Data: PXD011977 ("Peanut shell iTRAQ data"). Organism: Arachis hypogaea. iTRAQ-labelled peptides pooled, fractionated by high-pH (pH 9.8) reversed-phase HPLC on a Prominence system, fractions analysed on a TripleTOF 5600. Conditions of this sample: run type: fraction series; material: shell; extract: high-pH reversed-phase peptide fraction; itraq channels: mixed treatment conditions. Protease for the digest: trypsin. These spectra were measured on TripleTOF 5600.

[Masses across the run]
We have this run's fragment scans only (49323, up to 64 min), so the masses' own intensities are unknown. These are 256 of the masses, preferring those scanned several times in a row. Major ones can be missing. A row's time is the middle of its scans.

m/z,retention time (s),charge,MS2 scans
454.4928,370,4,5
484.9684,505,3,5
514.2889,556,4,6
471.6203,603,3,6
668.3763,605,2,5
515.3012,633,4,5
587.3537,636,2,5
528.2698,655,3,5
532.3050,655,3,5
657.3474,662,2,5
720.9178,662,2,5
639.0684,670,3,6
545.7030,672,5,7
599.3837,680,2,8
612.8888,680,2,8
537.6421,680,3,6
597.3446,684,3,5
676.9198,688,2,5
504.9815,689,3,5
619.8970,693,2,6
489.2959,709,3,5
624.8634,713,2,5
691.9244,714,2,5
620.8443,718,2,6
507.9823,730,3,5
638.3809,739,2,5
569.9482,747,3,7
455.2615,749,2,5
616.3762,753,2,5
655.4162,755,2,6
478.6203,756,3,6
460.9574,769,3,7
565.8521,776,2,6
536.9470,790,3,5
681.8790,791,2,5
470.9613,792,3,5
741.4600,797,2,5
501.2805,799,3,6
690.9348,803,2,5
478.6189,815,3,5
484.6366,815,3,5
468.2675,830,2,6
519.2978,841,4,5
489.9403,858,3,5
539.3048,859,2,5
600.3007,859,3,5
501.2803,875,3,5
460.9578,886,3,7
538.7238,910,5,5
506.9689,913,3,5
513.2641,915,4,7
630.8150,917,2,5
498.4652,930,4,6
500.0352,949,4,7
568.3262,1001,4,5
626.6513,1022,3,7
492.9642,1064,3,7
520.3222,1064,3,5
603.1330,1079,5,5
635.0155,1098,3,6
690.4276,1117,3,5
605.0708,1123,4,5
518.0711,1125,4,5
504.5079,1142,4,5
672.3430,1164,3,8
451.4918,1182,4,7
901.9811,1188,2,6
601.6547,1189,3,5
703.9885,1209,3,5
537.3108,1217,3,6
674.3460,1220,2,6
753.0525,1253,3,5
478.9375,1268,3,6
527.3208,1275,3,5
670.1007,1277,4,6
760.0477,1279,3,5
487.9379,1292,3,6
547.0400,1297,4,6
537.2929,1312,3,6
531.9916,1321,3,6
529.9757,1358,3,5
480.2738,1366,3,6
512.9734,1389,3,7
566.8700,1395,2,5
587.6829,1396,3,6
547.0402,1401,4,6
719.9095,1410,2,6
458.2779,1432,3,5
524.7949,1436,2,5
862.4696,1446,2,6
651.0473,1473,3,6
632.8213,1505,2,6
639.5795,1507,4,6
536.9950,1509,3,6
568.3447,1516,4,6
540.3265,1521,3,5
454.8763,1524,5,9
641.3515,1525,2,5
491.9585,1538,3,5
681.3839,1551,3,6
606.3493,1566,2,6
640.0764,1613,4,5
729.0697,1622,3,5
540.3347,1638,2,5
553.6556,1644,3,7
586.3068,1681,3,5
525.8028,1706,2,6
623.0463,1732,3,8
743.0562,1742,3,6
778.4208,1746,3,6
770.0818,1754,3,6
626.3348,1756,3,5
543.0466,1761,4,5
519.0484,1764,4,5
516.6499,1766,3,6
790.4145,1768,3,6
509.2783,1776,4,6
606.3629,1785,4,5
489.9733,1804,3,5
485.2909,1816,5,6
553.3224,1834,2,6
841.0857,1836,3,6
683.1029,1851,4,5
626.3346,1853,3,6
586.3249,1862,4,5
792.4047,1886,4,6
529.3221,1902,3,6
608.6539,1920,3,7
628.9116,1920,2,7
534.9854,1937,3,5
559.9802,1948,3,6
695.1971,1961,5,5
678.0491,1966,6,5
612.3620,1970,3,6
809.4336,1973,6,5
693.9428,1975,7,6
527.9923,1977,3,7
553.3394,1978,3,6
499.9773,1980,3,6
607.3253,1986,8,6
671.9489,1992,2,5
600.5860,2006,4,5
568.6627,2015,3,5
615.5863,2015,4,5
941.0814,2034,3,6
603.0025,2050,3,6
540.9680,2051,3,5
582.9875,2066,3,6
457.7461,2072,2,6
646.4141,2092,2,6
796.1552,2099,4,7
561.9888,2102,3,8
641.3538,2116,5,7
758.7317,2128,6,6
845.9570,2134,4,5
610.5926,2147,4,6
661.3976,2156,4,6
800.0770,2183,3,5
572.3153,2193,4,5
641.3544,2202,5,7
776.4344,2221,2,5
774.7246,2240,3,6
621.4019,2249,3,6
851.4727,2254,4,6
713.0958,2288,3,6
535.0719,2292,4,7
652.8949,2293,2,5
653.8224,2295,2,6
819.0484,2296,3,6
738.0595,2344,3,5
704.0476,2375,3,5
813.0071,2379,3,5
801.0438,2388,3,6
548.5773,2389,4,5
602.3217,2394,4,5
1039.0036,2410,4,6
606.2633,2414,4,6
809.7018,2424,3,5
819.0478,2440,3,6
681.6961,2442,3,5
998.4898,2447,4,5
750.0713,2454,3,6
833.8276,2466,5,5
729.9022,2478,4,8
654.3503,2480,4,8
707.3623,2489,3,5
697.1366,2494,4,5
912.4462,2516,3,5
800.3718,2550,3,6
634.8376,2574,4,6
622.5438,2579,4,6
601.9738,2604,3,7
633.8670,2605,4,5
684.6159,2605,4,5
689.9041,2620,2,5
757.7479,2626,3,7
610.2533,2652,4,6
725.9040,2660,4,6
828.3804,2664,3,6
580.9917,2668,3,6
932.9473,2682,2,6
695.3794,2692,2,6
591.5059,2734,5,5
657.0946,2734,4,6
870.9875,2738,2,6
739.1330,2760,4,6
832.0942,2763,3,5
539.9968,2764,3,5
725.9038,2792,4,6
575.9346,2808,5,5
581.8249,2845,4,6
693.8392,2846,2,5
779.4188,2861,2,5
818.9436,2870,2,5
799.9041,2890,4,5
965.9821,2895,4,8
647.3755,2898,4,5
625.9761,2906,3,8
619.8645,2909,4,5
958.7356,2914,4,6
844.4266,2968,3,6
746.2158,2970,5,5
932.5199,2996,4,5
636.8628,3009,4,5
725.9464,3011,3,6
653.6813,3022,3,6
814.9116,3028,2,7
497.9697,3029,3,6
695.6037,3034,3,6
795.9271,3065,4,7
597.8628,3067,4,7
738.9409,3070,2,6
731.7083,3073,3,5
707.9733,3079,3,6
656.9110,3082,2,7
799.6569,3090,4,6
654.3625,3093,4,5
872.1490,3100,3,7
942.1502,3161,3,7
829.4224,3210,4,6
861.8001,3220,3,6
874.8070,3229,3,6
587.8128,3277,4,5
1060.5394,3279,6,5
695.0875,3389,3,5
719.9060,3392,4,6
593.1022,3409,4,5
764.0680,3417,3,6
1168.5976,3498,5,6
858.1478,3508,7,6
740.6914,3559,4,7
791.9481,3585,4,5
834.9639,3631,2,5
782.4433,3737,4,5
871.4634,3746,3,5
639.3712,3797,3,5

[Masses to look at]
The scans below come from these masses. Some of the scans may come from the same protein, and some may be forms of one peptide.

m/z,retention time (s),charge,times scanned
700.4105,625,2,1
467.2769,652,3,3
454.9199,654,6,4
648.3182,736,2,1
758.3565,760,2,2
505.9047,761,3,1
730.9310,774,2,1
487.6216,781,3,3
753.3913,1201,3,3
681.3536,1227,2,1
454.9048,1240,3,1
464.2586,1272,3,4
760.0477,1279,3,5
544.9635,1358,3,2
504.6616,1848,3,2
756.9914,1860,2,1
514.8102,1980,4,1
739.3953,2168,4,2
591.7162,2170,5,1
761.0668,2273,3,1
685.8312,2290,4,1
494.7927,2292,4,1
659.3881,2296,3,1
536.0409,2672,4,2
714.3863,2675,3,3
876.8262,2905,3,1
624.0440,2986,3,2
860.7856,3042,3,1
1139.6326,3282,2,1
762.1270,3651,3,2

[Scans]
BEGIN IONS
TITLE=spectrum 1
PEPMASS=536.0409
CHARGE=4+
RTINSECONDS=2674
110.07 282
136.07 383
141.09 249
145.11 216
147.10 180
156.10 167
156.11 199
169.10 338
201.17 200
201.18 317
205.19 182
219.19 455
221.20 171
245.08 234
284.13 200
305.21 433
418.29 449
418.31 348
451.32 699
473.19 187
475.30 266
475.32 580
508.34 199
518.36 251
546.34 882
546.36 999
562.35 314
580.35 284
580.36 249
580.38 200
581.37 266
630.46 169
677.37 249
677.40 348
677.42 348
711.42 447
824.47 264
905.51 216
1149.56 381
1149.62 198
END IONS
Assignments:
- 451.32: y1
- 580.36: y2
- 824.47: y4
- 418.29: b1
- 475.32: b2
- 546.36: b3
- 677.40: b4
- 905.51: b6
- 1149.56: b8
- 562.35: y2-H2O
- 518.36: a3
- 284.13: DPA internal
- 473.19: LDED internal
Candidate sequences: {"[iTRAQ8plex]-LGAMLDEDPALMEK[iTRAQ8plex]": "99%"}

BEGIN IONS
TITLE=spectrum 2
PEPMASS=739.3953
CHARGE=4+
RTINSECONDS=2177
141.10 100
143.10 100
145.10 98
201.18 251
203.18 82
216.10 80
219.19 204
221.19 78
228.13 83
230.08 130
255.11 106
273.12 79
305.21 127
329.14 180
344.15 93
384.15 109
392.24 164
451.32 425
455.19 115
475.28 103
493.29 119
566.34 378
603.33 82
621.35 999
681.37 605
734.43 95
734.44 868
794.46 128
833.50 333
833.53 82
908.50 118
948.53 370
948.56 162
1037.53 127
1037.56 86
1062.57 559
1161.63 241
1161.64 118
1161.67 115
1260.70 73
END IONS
Assignments:
- 451.32: y1
- 566.34: y2
- 681.37: y3
- 908.50: y5
- 1037.53: y6
- 392.24: b1
- 493.29: b2
- 621.35: b3
- 734.44: b4
- 833.50: b5
- 948.53: b6
- 1062.57: b7
- 1161.64: b8
- 1260.70: b9
- 475.28: b2-H2O
- 603.33: b3-H2O
- 216.10: SQ internal
- 228.13: VQ internal
- 230.08: DN internal
- 255.11: QGS-H2O internal
- 273.12: QGS internal
- 329.14: VDN internal
- 305.21: intact tag
Candidate sequences: {"[iTRAQ8plex]-STQIVDNVVQGSQASVENIDDK[iTRAQ8plex]": "99%"}

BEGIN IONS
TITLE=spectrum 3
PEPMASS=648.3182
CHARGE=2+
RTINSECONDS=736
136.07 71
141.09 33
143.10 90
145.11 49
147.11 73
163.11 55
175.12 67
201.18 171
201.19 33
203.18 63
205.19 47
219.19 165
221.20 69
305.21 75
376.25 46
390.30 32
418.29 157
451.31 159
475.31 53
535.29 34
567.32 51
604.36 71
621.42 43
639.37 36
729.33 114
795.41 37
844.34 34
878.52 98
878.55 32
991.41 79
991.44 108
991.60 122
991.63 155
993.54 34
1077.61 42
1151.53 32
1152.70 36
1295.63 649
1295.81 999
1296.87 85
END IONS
Assignments:
- 175.12: y1
- 729.33: y5
- 844.34: y6
- 567.32: b2
- 1295.63: parent
- 136.07: imm. Y
Candidate sequences: {"[iTRAQ8plex]-FDNNYYR": "90%"}

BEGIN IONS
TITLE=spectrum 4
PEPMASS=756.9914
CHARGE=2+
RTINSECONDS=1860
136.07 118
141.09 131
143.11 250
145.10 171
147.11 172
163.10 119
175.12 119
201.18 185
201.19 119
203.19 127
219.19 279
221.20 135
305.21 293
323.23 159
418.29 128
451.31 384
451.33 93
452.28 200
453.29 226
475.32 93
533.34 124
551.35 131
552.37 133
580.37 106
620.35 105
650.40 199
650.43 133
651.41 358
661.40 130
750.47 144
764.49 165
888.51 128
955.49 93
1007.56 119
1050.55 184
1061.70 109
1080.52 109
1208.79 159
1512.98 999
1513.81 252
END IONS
Assignments:
- 451.31: y1
- 580.37: y2
- 651.41: y3
- 750.47: y4
- 1061.70: y7
- 452.28: b1
- 551.35: b2
- 650.43: b3
- 533.34: b2-H2O
- 1512.98: parent
Candidate sequences: {"[iTRAQ8plex]-FVVIVAQ[Deamidated]K[iTRAQ8plex]": "30%"}

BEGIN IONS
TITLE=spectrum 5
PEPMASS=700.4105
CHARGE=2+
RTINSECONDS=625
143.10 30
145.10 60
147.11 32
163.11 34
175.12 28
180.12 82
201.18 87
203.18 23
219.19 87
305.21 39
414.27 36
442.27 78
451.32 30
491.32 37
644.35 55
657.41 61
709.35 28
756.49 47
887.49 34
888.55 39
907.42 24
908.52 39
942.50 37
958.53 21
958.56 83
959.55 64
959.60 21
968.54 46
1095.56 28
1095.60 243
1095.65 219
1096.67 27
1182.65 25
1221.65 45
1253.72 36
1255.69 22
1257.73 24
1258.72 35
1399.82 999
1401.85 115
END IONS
Assignments:
- 175.12: y1
- 657.41: y7
- 756.49: y8
- 958.56: y10
- 442.27: b1
- 644.35: b3
- 942.50: b7
- 1399.82: parent
Candidate sequences: {"[iTRAQ8plex]-HAMVAAGALVR": "90%"}

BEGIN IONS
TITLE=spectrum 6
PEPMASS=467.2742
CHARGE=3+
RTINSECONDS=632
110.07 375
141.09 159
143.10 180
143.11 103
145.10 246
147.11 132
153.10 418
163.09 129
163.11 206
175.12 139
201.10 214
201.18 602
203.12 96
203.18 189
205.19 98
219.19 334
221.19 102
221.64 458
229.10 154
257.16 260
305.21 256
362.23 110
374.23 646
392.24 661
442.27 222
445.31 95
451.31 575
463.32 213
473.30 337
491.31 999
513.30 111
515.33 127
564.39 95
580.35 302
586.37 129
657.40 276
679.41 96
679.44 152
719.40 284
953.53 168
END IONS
The same neutral mass as scan 5, at another charge and at about the same time. Recurring here: scan 5's b1, y1 and y7.
Assignments:
- 175.12: y1
- 515.33: y5
- 586.37: y6
- 657.40: y7
- 442.27: b1
- 221.64: b1 2+
- 513.30: b2
- 257.16: b2 2+
- 110.07: imm. H
- 305.21: intact tag
Candidate sequences: {"[iTRAQ8plex]-HAMVAAGALVR": "99%"}

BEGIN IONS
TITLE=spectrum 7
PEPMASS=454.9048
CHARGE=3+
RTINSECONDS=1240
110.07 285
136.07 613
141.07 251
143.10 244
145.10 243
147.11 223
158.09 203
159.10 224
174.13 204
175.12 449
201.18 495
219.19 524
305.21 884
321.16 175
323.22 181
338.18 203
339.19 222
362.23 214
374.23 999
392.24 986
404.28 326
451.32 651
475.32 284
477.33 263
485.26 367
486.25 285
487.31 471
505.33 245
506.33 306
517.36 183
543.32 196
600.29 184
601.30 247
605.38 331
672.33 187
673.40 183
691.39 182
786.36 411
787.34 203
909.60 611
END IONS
Assignments:
- 175.12: y1
- 338.18: y2
- 600.29: y4
- 392.24: b1
- 505.33: b2
- 691.39: b4
- 321.16: y2-NH3
- 487.31: b2-H2O
- 477.33: a2
- 136.07: imm. Y
- 506.33: b2 isotope
Candidate sequences: {"[iTRAQ8plex]-SLADADFYR picked at isotope +1": "99%"}

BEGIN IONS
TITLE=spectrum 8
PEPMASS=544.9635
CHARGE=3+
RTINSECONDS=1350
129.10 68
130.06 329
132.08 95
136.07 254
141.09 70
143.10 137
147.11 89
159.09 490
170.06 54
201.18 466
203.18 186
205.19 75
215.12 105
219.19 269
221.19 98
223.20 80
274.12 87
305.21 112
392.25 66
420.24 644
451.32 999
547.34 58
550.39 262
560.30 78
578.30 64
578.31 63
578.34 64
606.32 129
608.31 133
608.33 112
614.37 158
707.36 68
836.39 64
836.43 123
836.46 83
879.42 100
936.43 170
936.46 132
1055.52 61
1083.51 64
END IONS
Assignments:
- 451.32: y1
- 550.39: y2
- 420.24: b1
- 606.32: b2
- 707.36: b3
- 879.42: b5
- 936.43: b6
- 1083.51: b7
- 392.25: a1
- 578.31: a2
- 159.09: imm. W
- 305.21: intact tag
Candidate sequences: {"[iTRAQ8plex]-DWTGDGFVK[iTRAQ8plex]": "99%"}

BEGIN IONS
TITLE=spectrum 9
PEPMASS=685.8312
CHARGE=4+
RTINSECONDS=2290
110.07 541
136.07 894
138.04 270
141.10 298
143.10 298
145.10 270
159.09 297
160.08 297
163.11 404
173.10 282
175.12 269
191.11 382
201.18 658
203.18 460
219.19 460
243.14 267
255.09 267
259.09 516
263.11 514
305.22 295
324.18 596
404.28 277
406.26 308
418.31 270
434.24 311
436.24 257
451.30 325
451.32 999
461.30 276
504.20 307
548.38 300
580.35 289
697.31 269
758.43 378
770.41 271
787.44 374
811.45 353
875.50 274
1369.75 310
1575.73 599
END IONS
Assignments:
- 175.12: y1
- 697.31: b11 2+
- 1575.73: b13-H2O
- 136.07: imm. Y
Candidate sequences: {"[iTRAQ8plex]-GGRDGDDGTEEVTVYDYFVNAR picked at isotope +1": "55%"}

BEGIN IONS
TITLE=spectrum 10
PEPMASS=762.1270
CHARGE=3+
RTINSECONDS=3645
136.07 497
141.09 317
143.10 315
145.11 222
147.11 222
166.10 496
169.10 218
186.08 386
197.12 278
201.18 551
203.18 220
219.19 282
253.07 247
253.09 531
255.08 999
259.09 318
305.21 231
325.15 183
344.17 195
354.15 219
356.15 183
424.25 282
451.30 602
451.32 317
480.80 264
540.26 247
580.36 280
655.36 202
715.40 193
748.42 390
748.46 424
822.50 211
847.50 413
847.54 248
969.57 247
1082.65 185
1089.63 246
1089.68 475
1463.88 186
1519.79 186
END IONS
Assignments:
- 451.32: y1
- 580.36: y2
- 822.50: y4
- 969.57: y5
- 1082.65: y6
- 748.46: b4
- 847.50: b5
- 1089.63: b7
Candidate sequences: {"[iTRAQ8plex]-TTLQVIELIFELEK[iTRAQ8plex]": "99%"}

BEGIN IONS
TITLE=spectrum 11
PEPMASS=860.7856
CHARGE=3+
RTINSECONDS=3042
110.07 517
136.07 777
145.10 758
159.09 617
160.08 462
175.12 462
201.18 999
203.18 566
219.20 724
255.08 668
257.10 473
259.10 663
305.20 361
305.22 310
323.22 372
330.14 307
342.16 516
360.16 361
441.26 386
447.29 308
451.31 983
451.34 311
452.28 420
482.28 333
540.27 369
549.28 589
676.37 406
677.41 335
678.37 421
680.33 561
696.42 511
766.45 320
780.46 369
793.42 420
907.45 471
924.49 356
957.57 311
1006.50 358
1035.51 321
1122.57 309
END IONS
Assignments:
- 451.31: y1
- 305.20: y3 2+
- 696.42: y4
- 549.28: b2
- 680.33: b3
- 793.42: b4
- 907.45: b5
- 1035.51: b6
- 360.16: DML internal
- 136.07: imm. Y
Candidate sequences: {"[iTRAQ8plex]-EDMLNQLYSSISAQSSAK[iTRAQ8plex]": "90%"}

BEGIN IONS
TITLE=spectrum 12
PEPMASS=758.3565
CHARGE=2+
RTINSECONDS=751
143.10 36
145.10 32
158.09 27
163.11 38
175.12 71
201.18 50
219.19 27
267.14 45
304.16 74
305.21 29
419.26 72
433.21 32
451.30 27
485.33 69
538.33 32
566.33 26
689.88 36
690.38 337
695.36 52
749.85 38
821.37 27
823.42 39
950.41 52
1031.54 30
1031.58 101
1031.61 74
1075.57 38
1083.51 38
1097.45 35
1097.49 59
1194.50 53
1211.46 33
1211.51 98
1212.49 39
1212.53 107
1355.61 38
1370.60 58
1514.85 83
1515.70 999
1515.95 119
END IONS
Assignments:
- 175.12: y1
- 304.16: y2
- 433.21: y3
- 1097.45: y8
- 419.26: b1
- 566.33: b2
- 695.36: b3
- 823.42: b4
- 1083.51: b6
- 1212.53: b7
- 158.09: y1-NH3
- 538.33: a2
- 749.85: parent-NH3 2+
- 1515.70: parent
Candidate sequences: {"[iTRAQ8plex]-NFEQMEEER": "99%"}

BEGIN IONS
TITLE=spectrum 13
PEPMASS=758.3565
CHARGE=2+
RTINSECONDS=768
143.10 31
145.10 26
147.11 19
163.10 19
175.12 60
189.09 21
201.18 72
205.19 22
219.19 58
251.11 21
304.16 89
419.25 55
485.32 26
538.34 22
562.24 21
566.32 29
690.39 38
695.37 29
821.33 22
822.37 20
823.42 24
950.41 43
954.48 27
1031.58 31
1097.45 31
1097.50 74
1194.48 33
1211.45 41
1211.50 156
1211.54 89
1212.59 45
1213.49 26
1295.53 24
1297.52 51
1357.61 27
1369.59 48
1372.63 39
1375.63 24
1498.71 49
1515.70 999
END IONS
Same precursor as scan 12 and at about the same time. The peaks in common include that scan's b1, b2, b3, b4, y1, y2 and y8.
Assignments:
- 175.12: y1
- 304.16: y2
- 821.33: y6
- 950.41: y7
- 1097.45: y8
- 419.25: b1
- 566.32: b2
- 695.37: b3
- 823.42: b4
- 954.48: b5
- 1515.70: parent
Candidate sequences: {"[iTRAQ8plex]-NFEQMEEER": "99%"}

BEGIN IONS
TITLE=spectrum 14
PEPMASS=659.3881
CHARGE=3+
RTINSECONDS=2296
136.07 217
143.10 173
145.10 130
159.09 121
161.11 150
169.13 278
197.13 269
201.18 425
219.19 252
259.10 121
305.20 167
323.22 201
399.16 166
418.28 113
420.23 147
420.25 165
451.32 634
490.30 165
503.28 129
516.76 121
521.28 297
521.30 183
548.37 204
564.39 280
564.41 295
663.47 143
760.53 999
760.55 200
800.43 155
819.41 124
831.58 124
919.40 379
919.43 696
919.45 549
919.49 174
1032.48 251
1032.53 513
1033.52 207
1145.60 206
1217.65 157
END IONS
Assignments:
- 451.32: y1
- 564.41: y2
- 663.47: y3
- 760.53: y4
- 831.58: y5
- 420.23: b1
- 521.28: b2
- 919.43: b6
- 1032.53: b7
- 1145.60: b8
- 503.28: b2-H2O
- 169.13: PV-CO internal
- 197.13: PV internal
Candidate sequences: {"[iTRAQ8plex]-DTPADDLLAPVLK[iTRAQ8plex]": "99%"}

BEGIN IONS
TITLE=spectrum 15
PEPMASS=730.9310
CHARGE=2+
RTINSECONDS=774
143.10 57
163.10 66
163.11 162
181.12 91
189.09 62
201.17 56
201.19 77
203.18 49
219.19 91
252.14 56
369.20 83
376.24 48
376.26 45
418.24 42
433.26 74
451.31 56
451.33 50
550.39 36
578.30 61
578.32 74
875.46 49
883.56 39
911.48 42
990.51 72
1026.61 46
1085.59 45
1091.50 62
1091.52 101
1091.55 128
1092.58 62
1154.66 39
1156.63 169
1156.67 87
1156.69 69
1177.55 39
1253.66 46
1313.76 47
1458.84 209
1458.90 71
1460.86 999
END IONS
Assignments:
- 451.33: y1
- 550.39: y2
- 883.56: y5
- 1085.59: y7
- 376.24: b1
- 911.48: b6
- 1460.86: parent
Candidate sequences: {"[iTRAQ8plex]-ASDYGLVK[iTRAQ8plex]": "90%"}

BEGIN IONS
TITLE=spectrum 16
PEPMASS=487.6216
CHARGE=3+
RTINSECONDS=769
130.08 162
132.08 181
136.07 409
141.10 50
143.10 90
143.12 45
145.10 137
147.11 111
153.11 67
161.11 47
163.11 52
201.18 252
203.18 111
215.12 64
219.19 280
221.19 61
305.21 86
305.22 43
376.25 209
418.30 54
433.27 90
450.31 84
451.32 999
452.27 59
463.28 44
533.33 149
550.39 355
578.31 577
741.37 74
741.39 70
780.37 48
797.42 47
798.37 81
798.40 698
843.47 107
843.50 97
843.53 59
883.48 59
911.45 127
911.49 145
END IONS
The same neutral mass as scan 15, in a different charge state and at about the same time. The peaks in common include that scan's b1, b6, y1 and y2.
Assignments:
- 451.32: y1
- 550.39: y2
- 376.25: b1
- 463.28: b2
- 578.31: b3
- 741.37: b4
- 798.40: b5
- 911.49: b6
- 780.37: b5-H2O
- 883.48: a6
- 136.07: imm. Y
Candidate sequences: {"[iTRAQ8plex]-ASDYGLVK[iTRAQ8plex]": "99%"}

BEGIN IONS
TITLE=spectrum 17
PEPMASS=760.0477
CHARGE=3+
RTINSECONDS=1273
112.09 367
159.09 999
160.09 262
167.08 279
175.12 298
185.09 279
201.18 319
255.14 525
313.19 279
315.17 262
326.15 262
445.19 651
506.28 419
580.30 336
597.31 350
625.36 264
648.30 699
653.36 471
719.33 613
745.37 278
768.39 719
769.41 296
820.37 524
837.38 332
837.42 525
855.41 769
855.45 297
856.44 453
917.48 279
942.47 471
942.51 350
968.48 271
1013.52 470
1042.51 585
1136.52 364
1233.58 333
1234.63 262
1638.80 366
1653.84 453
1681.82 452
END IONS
Assignments:
- 175.12: y1
- 597.31: y5
- 942.47: y8
- 917.48: y16 2+
- 445.19: b3
- 1681.82: b14
- 255.14: y2-NH3
- 580.30: y5-NH3
- 768.39: y13-NH3 2+
- 112.09: imm. R-NH3
Candidate sequences: {"[Acetyl]-MDRPPSQRPQTPFTPPMPR": "60%"}

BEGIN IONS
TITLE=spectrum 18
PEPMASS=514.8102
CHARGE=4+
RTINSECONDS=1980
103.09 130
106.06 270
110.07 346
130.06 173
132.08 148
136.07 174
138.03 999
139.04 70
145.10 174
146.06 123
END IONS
Assignments: no ion series assigned
Candidate sequences: unidentified

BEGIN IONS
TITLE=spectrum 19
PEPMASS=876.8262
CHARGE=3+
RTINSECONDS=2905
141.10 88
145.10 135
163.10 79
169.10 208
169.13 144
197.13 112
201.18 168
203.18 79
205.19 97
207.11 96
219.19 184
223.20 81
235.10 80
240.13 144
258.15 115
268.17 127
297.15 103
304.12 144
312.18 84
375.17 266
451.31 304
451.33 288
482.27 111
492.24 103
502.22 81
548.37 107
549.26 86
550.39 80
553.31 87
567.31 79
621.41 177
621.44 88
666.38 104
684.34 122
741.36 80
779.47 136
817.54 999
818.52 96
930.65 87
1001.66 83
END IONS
Assignments:
- 550.39: y2
- 817.54: y5
- 930.65: y6
- 1001.66: y7
- 235.10: b2
- 492.24: b5
- 549.26: b6
- 304.12: b3-H2O
- 375.17: b4-H2O
- 207.11: a2
- 240.13: PAA internal
- 268.17: PVA internal
Candidate sequences: {"SFSAVGVDPAIMGVGPAAAIPVAVK[iTRAQ8plex]": "90%"}

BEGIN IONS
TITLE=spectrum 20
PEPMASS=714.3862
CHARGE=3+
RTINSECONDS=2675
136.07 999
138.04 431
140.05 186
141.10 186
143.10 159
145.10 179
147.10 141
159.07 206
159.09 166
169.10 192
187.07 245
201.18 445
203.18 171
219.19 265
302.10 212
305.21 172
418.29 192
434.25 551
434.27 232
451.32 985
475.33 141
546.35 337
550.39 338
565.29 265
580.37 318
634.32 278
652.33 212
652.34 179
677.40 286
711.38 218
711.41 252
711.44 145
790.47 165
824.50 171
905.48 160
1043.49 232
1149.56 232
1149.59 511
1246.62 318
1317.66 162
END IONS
The same neutral mass as scan 1, at another charge and at about the same time. The peaks in common include that scan's b1, b2, b4, y1 and y2.
Assignments:
- 451.32: y1
- 580.37: y2
- 711.41: y3
- 418.29: b1
- 475.33: b2
- 546.35: b3
- 677.40: b4
- 790.47: b5
- 1149.59: b8
- 1246.62: b9
- 1317.66: b10
Candidate sequences: {"[iTRAQ8plex]-LGAMLDEDPALMEK[iTRAQ8plex]": "99%"}

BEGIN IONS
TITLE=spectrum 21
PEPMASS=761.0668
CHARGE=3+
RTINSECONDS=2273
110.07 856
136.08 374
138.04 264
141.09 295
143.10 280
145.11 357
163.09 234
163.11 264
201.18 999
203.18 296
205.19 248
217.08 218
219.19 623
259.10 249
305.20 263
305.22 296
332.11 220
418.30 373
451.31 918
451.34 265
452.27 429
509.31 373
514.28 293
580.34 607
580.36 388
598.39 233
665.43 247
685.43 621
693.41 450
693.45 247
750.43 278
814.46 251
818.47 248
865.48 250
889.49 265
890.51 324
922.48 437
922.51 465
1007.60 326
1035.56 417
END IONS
Assignments:
- 451.31: y1
- 598.39: y2
- 685.43: y3
- 814.46: y4
- 580.34: b3
- 693.41: b4
- 750.43: b5
- 865.48: b6
- 922.51: b7
- 665.43: a4
- 332.11: TDD internal
Candidate sequences: {"[iTRAQ8plex]-FGAIGDGITDDTESFK[iTRAQ8plex]": "99%"}

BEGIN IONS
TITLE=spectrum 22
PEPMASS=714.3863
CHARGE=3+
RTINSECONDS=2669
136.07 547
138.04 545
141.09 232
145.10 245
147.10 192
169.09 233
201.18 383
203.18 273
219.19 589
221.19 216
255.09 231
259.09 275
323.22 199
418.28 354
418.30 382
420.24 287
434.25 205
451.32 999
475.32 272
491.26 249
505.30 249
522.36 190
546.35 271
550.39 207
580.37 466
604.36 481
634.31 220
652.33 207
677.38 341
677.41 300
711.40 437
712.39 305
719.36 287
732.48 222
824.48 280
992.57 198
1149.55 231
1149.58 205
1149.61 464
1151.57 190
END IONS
The same precursor as scan 20 and at about the same time. The peaks in common include that scan's b1, b2, b3, b4, b8, y1, y2 and y3.
Assignments:
- 451.32: y1
- 580.37: y2
- 711.40: y3
- 824.48: y4
- 992.57: y6
- 418.30: b1
- 475.32: b2
- 546.35: b3
- 677.41: b4
- 1149.58: b8
Candidate sequences: {"[iTRAQ8plex]-LGAMLDEDPALMEK[iTRAQ8plex]": "99%"}

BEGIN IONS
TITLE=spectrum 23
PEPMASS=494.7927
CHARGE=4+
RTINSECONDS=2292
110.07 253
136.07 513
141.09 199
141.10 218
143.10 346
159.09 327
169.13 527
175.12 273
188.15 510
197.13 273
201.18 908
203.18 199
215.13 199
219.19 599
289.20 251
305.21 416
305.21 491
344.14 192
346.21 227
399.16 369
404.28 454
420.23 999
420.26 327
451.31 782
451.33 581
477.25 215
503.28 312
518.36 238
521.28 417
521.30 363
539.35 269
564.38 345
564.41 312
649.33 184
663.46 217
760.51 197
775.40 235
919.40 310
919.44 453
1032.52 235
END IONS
The same neutral mass as scan 14, at another charge and at about the same time. Shared peaks include scan 14's b1, b2, b6, b7, y1, y2, y3 and y4.
Assignments:
- 451.31: y1
- 564.41: y2
- 663.46: y3
- 760.51: y4
- 420.23: b1
- 521.28: b2
- 919.44: b6
- 1032.52: b7
- 503.28: b2-H2O
- 344.14: DDL internal
- 305.21: intact tag
Candidate sequences: {"[iTRAQ8plex]-DTPADDLLAPVLK[iTRAQ8plex]": "99%"}

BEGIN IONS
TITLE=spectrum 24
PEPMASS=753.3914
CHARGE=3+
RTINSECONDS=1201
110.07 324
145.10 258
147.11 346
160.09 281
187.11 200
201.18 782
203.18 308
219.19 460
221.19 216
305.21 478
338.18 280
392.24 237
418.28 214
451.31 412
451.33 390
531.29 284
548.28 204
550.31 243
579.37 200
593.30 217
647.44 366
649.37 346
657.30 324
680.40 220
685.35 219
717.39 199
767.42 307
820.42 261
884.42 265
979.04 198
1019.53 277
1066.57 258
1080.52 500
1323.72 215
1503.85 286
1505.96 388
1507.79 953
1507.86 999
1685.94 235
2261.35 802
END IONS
Assignments: no ion series assigned
Candidate sequences: no peptide assigned

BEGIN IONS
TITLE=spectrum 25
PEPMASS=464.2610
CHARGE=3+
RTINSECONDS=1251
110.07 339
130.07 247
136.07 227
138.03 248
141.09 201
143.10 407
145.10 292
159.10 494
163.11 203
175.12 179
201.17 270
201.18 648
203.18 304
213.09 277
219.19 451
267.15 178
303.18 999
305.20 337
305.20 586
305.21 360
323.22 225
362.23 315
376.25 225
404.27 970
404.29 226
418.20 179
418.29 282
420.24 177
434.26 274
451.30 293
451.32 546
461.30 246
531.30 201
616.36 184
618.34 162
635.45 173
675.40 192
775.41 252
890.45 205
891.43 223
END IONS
Assignments:
- 175.12: y1
- 303.18: y2
- 418.20: y3
- 531.30: y4
- 775.41: y6
- 890.45: y7
- 404.27: b1
- 616.36: b3
- 305.21: intact tag
Candidate sequences: {"[iTRAQ8plex]-VPN[Deamidated]MILDQR": "98%"}

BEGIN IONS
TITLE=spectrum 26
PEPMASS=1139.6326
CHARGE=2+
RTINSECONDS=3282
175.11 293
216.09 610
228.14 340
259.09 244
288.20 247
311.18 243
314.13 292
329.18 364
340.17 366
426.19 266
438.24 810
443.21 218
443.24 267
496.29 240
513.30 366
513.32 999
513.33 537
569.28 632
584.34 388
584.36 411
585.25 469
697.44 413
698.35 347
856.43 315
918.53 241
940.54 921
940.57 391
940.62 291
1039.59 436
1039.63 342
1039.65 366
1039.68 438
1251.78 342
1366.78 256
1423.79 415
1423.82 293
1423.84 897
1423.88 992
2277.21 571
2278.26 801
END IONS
Assignments:
- 288.20: y2
- 513.32: y5
- 584.34: y6
- 697.44: y7
- 940.54: y10
- 1039.63: y11
- 1251.78: y13
- 1423.82: y15
- 216.09: b2
- 329.18: b3
- 496.29: y5-NH3
- 426.19: b4-NH3
- 585.25: PSEVGD internal
Candidate sequences: {"TNLNPSEVGDIVVGSVLAPGALR": "90%"}

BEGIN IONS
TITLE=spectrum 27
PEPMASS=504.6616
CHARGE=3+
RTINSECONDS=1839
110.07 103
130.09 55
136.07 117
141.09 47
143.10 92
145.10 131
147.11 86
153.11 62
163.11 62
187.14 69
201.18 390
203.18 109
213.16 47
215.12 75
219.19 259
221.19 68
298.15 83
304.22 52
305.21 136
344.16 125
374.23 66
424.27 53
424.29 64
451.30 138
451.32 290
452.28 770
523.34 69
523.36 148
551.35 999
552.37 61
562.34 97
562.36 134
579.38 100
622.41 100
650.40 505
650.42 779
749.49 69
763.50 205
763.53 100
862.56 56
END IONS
Assignments:
- 451.32: y1
- 579.38: y2
- 749.49: y4
- 452.28: b1
- 551.35: b2
- 650.42: b3
- 763.50: b4
- 862.56: b5
- 562.36: y2-NH3
- 424.29: a1
- 523.36: a2
- 622.41: a3
- 305.21: intact tag
Candidate sequences: {"[iTRAQ8plex]-FVVIVAQK[iTRAQ8plex]": "99%"}

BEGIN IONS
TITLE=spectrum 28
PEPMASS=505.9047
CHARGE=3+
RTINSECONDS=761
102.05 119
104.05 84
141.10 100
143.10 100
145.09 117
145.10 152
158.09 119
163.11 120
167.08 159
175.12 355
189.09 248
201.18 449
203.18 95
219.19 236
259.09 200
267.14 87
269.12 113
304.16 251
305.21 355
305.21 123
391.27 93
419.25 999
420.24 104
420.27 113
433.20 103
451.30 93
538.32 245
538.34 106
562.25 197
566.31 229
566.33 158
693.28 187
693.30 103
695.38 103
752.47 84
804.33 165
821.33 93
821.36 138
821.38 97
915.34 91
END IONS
The same neutral mass as scan 12, in a different charge state and at about the same time. Recurring here: that scan's b1, b2, y1, y2 and y3.
Assignments:
- 175.12: y1
- 304.16: y2
- 433.20: y3
- 562.25: y4
- 693.28: y5
- 821.36: y6
- 419.25: b1
- 566.33: b2
- 695.38: b3
- 158.09: y1-NH3
- 804.33: y6-NH3
- 391.27: a1
- 259.09: EE internal
- 102.05: imm. E
- 104.05: imm. M
- 305.21: intact tag
Candidate sequences: {"[iTRAQ8plex]-NFEQMEEER": "99%"}

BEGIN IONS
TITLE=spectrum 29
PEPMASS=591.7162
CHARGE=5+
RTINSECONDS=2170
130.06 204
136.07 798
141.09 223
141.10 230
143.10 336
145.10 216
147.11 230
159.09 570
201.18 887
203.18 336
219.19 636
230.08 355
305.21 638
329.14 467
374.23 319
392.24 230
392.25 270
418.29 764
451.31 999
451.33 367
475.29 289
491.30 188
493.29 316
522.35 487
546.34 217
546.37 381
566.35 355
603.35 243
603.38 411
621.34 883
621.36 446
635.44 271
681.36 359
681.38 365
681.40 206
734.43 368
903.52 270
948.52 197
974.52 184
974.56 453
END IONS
The same neutral mass as scan 2, in a different charge state and at about the same time. Recurring here: that scan's b1, b2, b3, b4, b6, y1, y2 and y3.
Assignments:
- 451.31: y1
- 566.35: y2
- 681.38: y3
- 392.24: b1
- 493.29: b2
- 621.34: b3
- 734.43: b4
- 948.52: b6
- 475.29: b2-H2O
- 329.14: VDN internal
- 305.21: intact tag
Candidate sequences: {"[iTRAQ8plex]-STQIVDNVVQGSQASVENIDDK[iTRAQ8plex]": "90%"}

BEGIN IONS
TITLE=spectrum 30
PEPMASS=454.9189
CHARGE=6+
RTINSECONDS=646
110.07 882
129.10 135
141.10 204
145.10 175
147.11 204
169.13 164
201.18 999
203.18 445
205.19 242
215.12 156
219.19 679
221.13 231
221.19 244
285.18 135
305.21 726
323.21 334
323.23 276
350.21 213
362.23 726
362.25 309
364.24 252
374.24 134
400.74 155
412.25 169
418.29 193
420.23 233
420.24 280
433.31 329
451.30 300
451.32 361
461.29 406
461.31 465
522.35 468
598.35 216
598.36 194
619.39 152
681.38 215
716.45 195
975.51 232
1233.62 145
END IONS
Assignments: no ion series assigned
Candidate sequences: none found

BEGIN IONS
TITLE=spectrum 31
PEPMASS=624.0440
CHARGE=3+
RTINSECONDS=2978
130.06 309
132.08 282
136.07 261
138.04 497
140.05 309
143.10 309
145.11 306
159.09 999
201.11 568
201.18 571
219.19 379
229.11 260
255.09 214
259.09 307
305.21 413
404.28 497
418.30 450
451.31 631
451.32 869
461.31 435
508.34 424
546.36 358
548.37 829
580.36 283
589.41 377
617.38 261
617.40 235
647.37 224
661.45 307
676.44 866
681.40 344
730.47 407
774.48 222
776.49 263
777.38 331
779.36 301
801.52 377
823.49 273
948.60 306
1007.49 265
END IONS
Assignments:
- 451.32: y1
- 580.36: y2
- 681.40: y3
- 418.30: b1
- 546.36: b2
- 617.38: b3
- 730.47: b4
- 801.52: b5
- 776.49: y4-H2O
- 305.21: intact tag
Candidate sequences: {"[iTRAQ8plex]-LQALAFQLTEK[iTRAQ8plex]": "99%"}

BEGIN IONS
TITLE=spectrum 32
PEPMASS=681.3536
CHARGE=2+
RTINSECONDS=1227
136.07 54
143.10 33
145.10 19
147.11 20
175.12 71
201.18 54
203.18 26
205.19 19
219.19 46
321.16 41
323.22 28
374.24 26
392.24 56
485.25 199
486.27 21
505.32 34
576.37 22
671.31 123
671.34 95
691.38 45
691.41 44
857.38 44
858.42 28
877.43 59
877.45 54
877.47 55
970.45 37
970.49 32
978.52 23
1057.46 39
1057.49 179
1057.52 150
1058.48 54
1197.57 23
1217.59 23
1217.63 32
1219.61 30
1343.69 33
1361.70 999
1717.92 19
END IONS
Assignments:
- 175.12: y1
- 485.25: y3
- 671.31: y5
- 857.38: y7
- 970.45: y8
- 392.24: b1
- 505.32: b2
- 576.37: b3
- 691.38: b4
- 877.45: b6
- 321.16: y2-NH3
- 136.07: imm. Y
Candidate sequences: {"[iTRAQ8plex]-SLADADFYR": "99%"}

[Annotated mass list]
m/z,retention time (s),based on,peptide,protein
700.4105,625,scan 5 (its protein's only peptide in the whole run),[iTRAQ8plex]-HAMVAAGALVR,Uncharacterized protein (A0A444WRN4) (rests on one peptide)
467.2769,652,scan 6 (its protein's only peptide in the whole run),[iTRAQ8plex]-HAMVAAGALVR,Uncharacterized protein (A0A444WRN4) (rests on one peptide)
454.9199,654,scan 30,unknown,-
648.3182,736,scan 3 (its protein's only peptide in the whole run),[iTRAQ8plex]-FDNNYYR,Peroxidase (A0A445CU46) (rests on one peptide)
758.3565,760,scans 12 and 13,[iTRAQ8plex]-NFEQMEEER,Band 7 domain-containing protein (A0A445DNM7)
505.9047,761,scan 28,[iTRAQ8plex]-NFEQMEEER,Band 7 domain-containing protein (A0A445DNM7)
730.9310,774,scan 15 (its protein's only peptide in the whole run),[iTRAQ8plex]-ASDYGLVK[iTRAQ8plex],Glucose-1-phosphate adenylyltransferase (A0A445CFS5) (rests on one peptide)
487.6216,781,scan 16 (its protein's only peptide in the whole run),[iTRAQ8plex]-ASDYGLVK[iTRAQ8plex],Glucose-1-phosphate adenylyltransferase (A0A445CFS5) (rests on one peptide)
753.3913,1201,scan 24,unknown,-
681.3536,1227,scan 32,[iTRAQ8plex]-SLADADFYR,Band 7 domain-containing protein (A0A445DNM7)
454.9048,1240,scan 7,[iTRAQ8plex]-SLADADFYR picked at isotope +1,Band 7 domain-containing protein (A0A445DNM7)
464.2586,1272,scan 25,[iTRAQ8plex]-VPN[Deamidated]MILDQR,Band 7 domain-containing protein (A0A445DNM7)
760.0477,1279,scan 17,[Acetyl]-MDRPPSQRPQTPFTPPMPR (uncertain),"Band 7 domain-containing protein (A0A445DNM7), if the peptide is right"
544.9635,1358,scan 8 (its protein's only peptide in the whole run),[iTRAQ8plex]-DWTGDGFVK[iTRAQ8plex],dihydropyrimidine dehydrogenase (NADP(+)) (A0A445D1B7) (rests on one peptide)
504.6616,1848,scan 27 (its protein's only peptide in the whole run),[iTRAQ8plex]-FVVIVAQK[iTRAQ8plex],Protein argonaute (A0A445DKV8) (rests on one peptide)
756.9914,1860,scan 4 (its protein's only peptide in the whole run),[iTRAQ8plex]-FVVIVAQ[Deamidated]K[iTRAQ8plex] (only a guess),"Protein argonaute (A0A445DKV8), if the peptide is right (rests on one peptide)"
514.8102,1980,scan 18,unknown,-
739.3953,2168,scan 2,[iTRAQ8plex]-STQIVDNVVQGSQASVENIDDK[iTRAQ8plex],Protein SIEVE ELEMENT OCCLUSION B (A0A6B9V9X0)
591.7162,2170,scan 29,[iTRAQ8plex]-STQIVDNVVQGSQASVENIDDK[iTRAQ8plex],Protein SIEVE ELEMENT OCCLUSION B (A0A6B9V9X0)
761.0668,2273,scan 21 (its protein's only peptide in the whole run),[iTRAQ8plex]-FGAIGDGITDDTESFK[iTRAQ8plex],Polygalacturonase (A0A445CMU7) (rests on one peptide)
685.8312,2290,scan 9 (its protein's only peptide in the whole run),[iTRAQ8plex]-GGRDGDDGTEEVTVYDYFVNAR picked at isotope +1 (uncertain),"Protein argonaute (A0A445DKV8), if the peptide is right (rests on one peptide)"
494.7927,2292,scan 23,[iTRAQ8plex]-DTPADDLLAPVLK[iTRAQ8plex],PKT
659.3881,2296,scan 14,[iTRAQ8plex]-DTPADDLLAPVLK[iTRAQ8plex],PKT
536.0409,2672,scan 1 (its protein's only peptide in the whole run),[iTRAQ8plex]-LGAMLDEDPALMEK[iTRAQ8plex],Dynamin-related protein 1C (A0A444ZU90) (rests on one peptide)
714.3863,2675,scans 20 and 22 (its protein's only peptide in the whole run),[iTRAQ8plex]-LGAMLDEDPALMEK[iTRAQ8plex],Dynamin-related protein 1C (A0A444ZU90) (rests on one peptide)
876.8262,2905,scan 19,SFSAVGVDPAIMGVGPAAAIPVAVK[iTRAQ8plex],PKT
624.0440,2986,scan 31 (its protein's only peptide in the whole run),[iTRAQ8plex]-LQALAFQLTEK[iTRAQ8plex],Eukaryotic translation initiation factor 3 subunit C (A0A444Z7Q6) (rests on one peptide)
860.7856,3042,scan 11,[iTRAQ8plex]-EDMLNQLYSSISAQSSAK[iTRAQ8plex],dynamin GTPase (A0A445AYL0)
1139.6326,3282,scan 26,TNLNPSEVGDIVVGSVLAPGALR,PKT
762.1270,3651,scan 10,[iTRAQ8plex]-TTLQVIELIFELEK[iTRAQ8plex],Protein SIEVE ELEMENT OCCLUSION B (A0A6B9V9X0)

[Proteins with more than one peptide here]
- Scans 2, 10 and 29: 2 peptides of Protein SIEVE ELEMENT OCCLUSION B (DS421_19g660000, A0A6B9V9X0). These scans cover residues 59-80 and 191-204 of its 671 residues.
- Scans 7, 12, 13, 25, 28 and 32: 3 peptides of Band 7 domain-containing protein (Ahy_A03g010829, A0A445DNM7). These scans cover residues 216-224, 290-298 and 335-343 of its 364 residues. Scan 17 may belong here too.
- Scans 14, 19, 23 and 26: 3 peptides of acetyl-CoA C-acyltransferase (PKT, A0A0R4UXQ1). These scans cover residues 73-85, 91-113 and 323-347 of its 463 residues.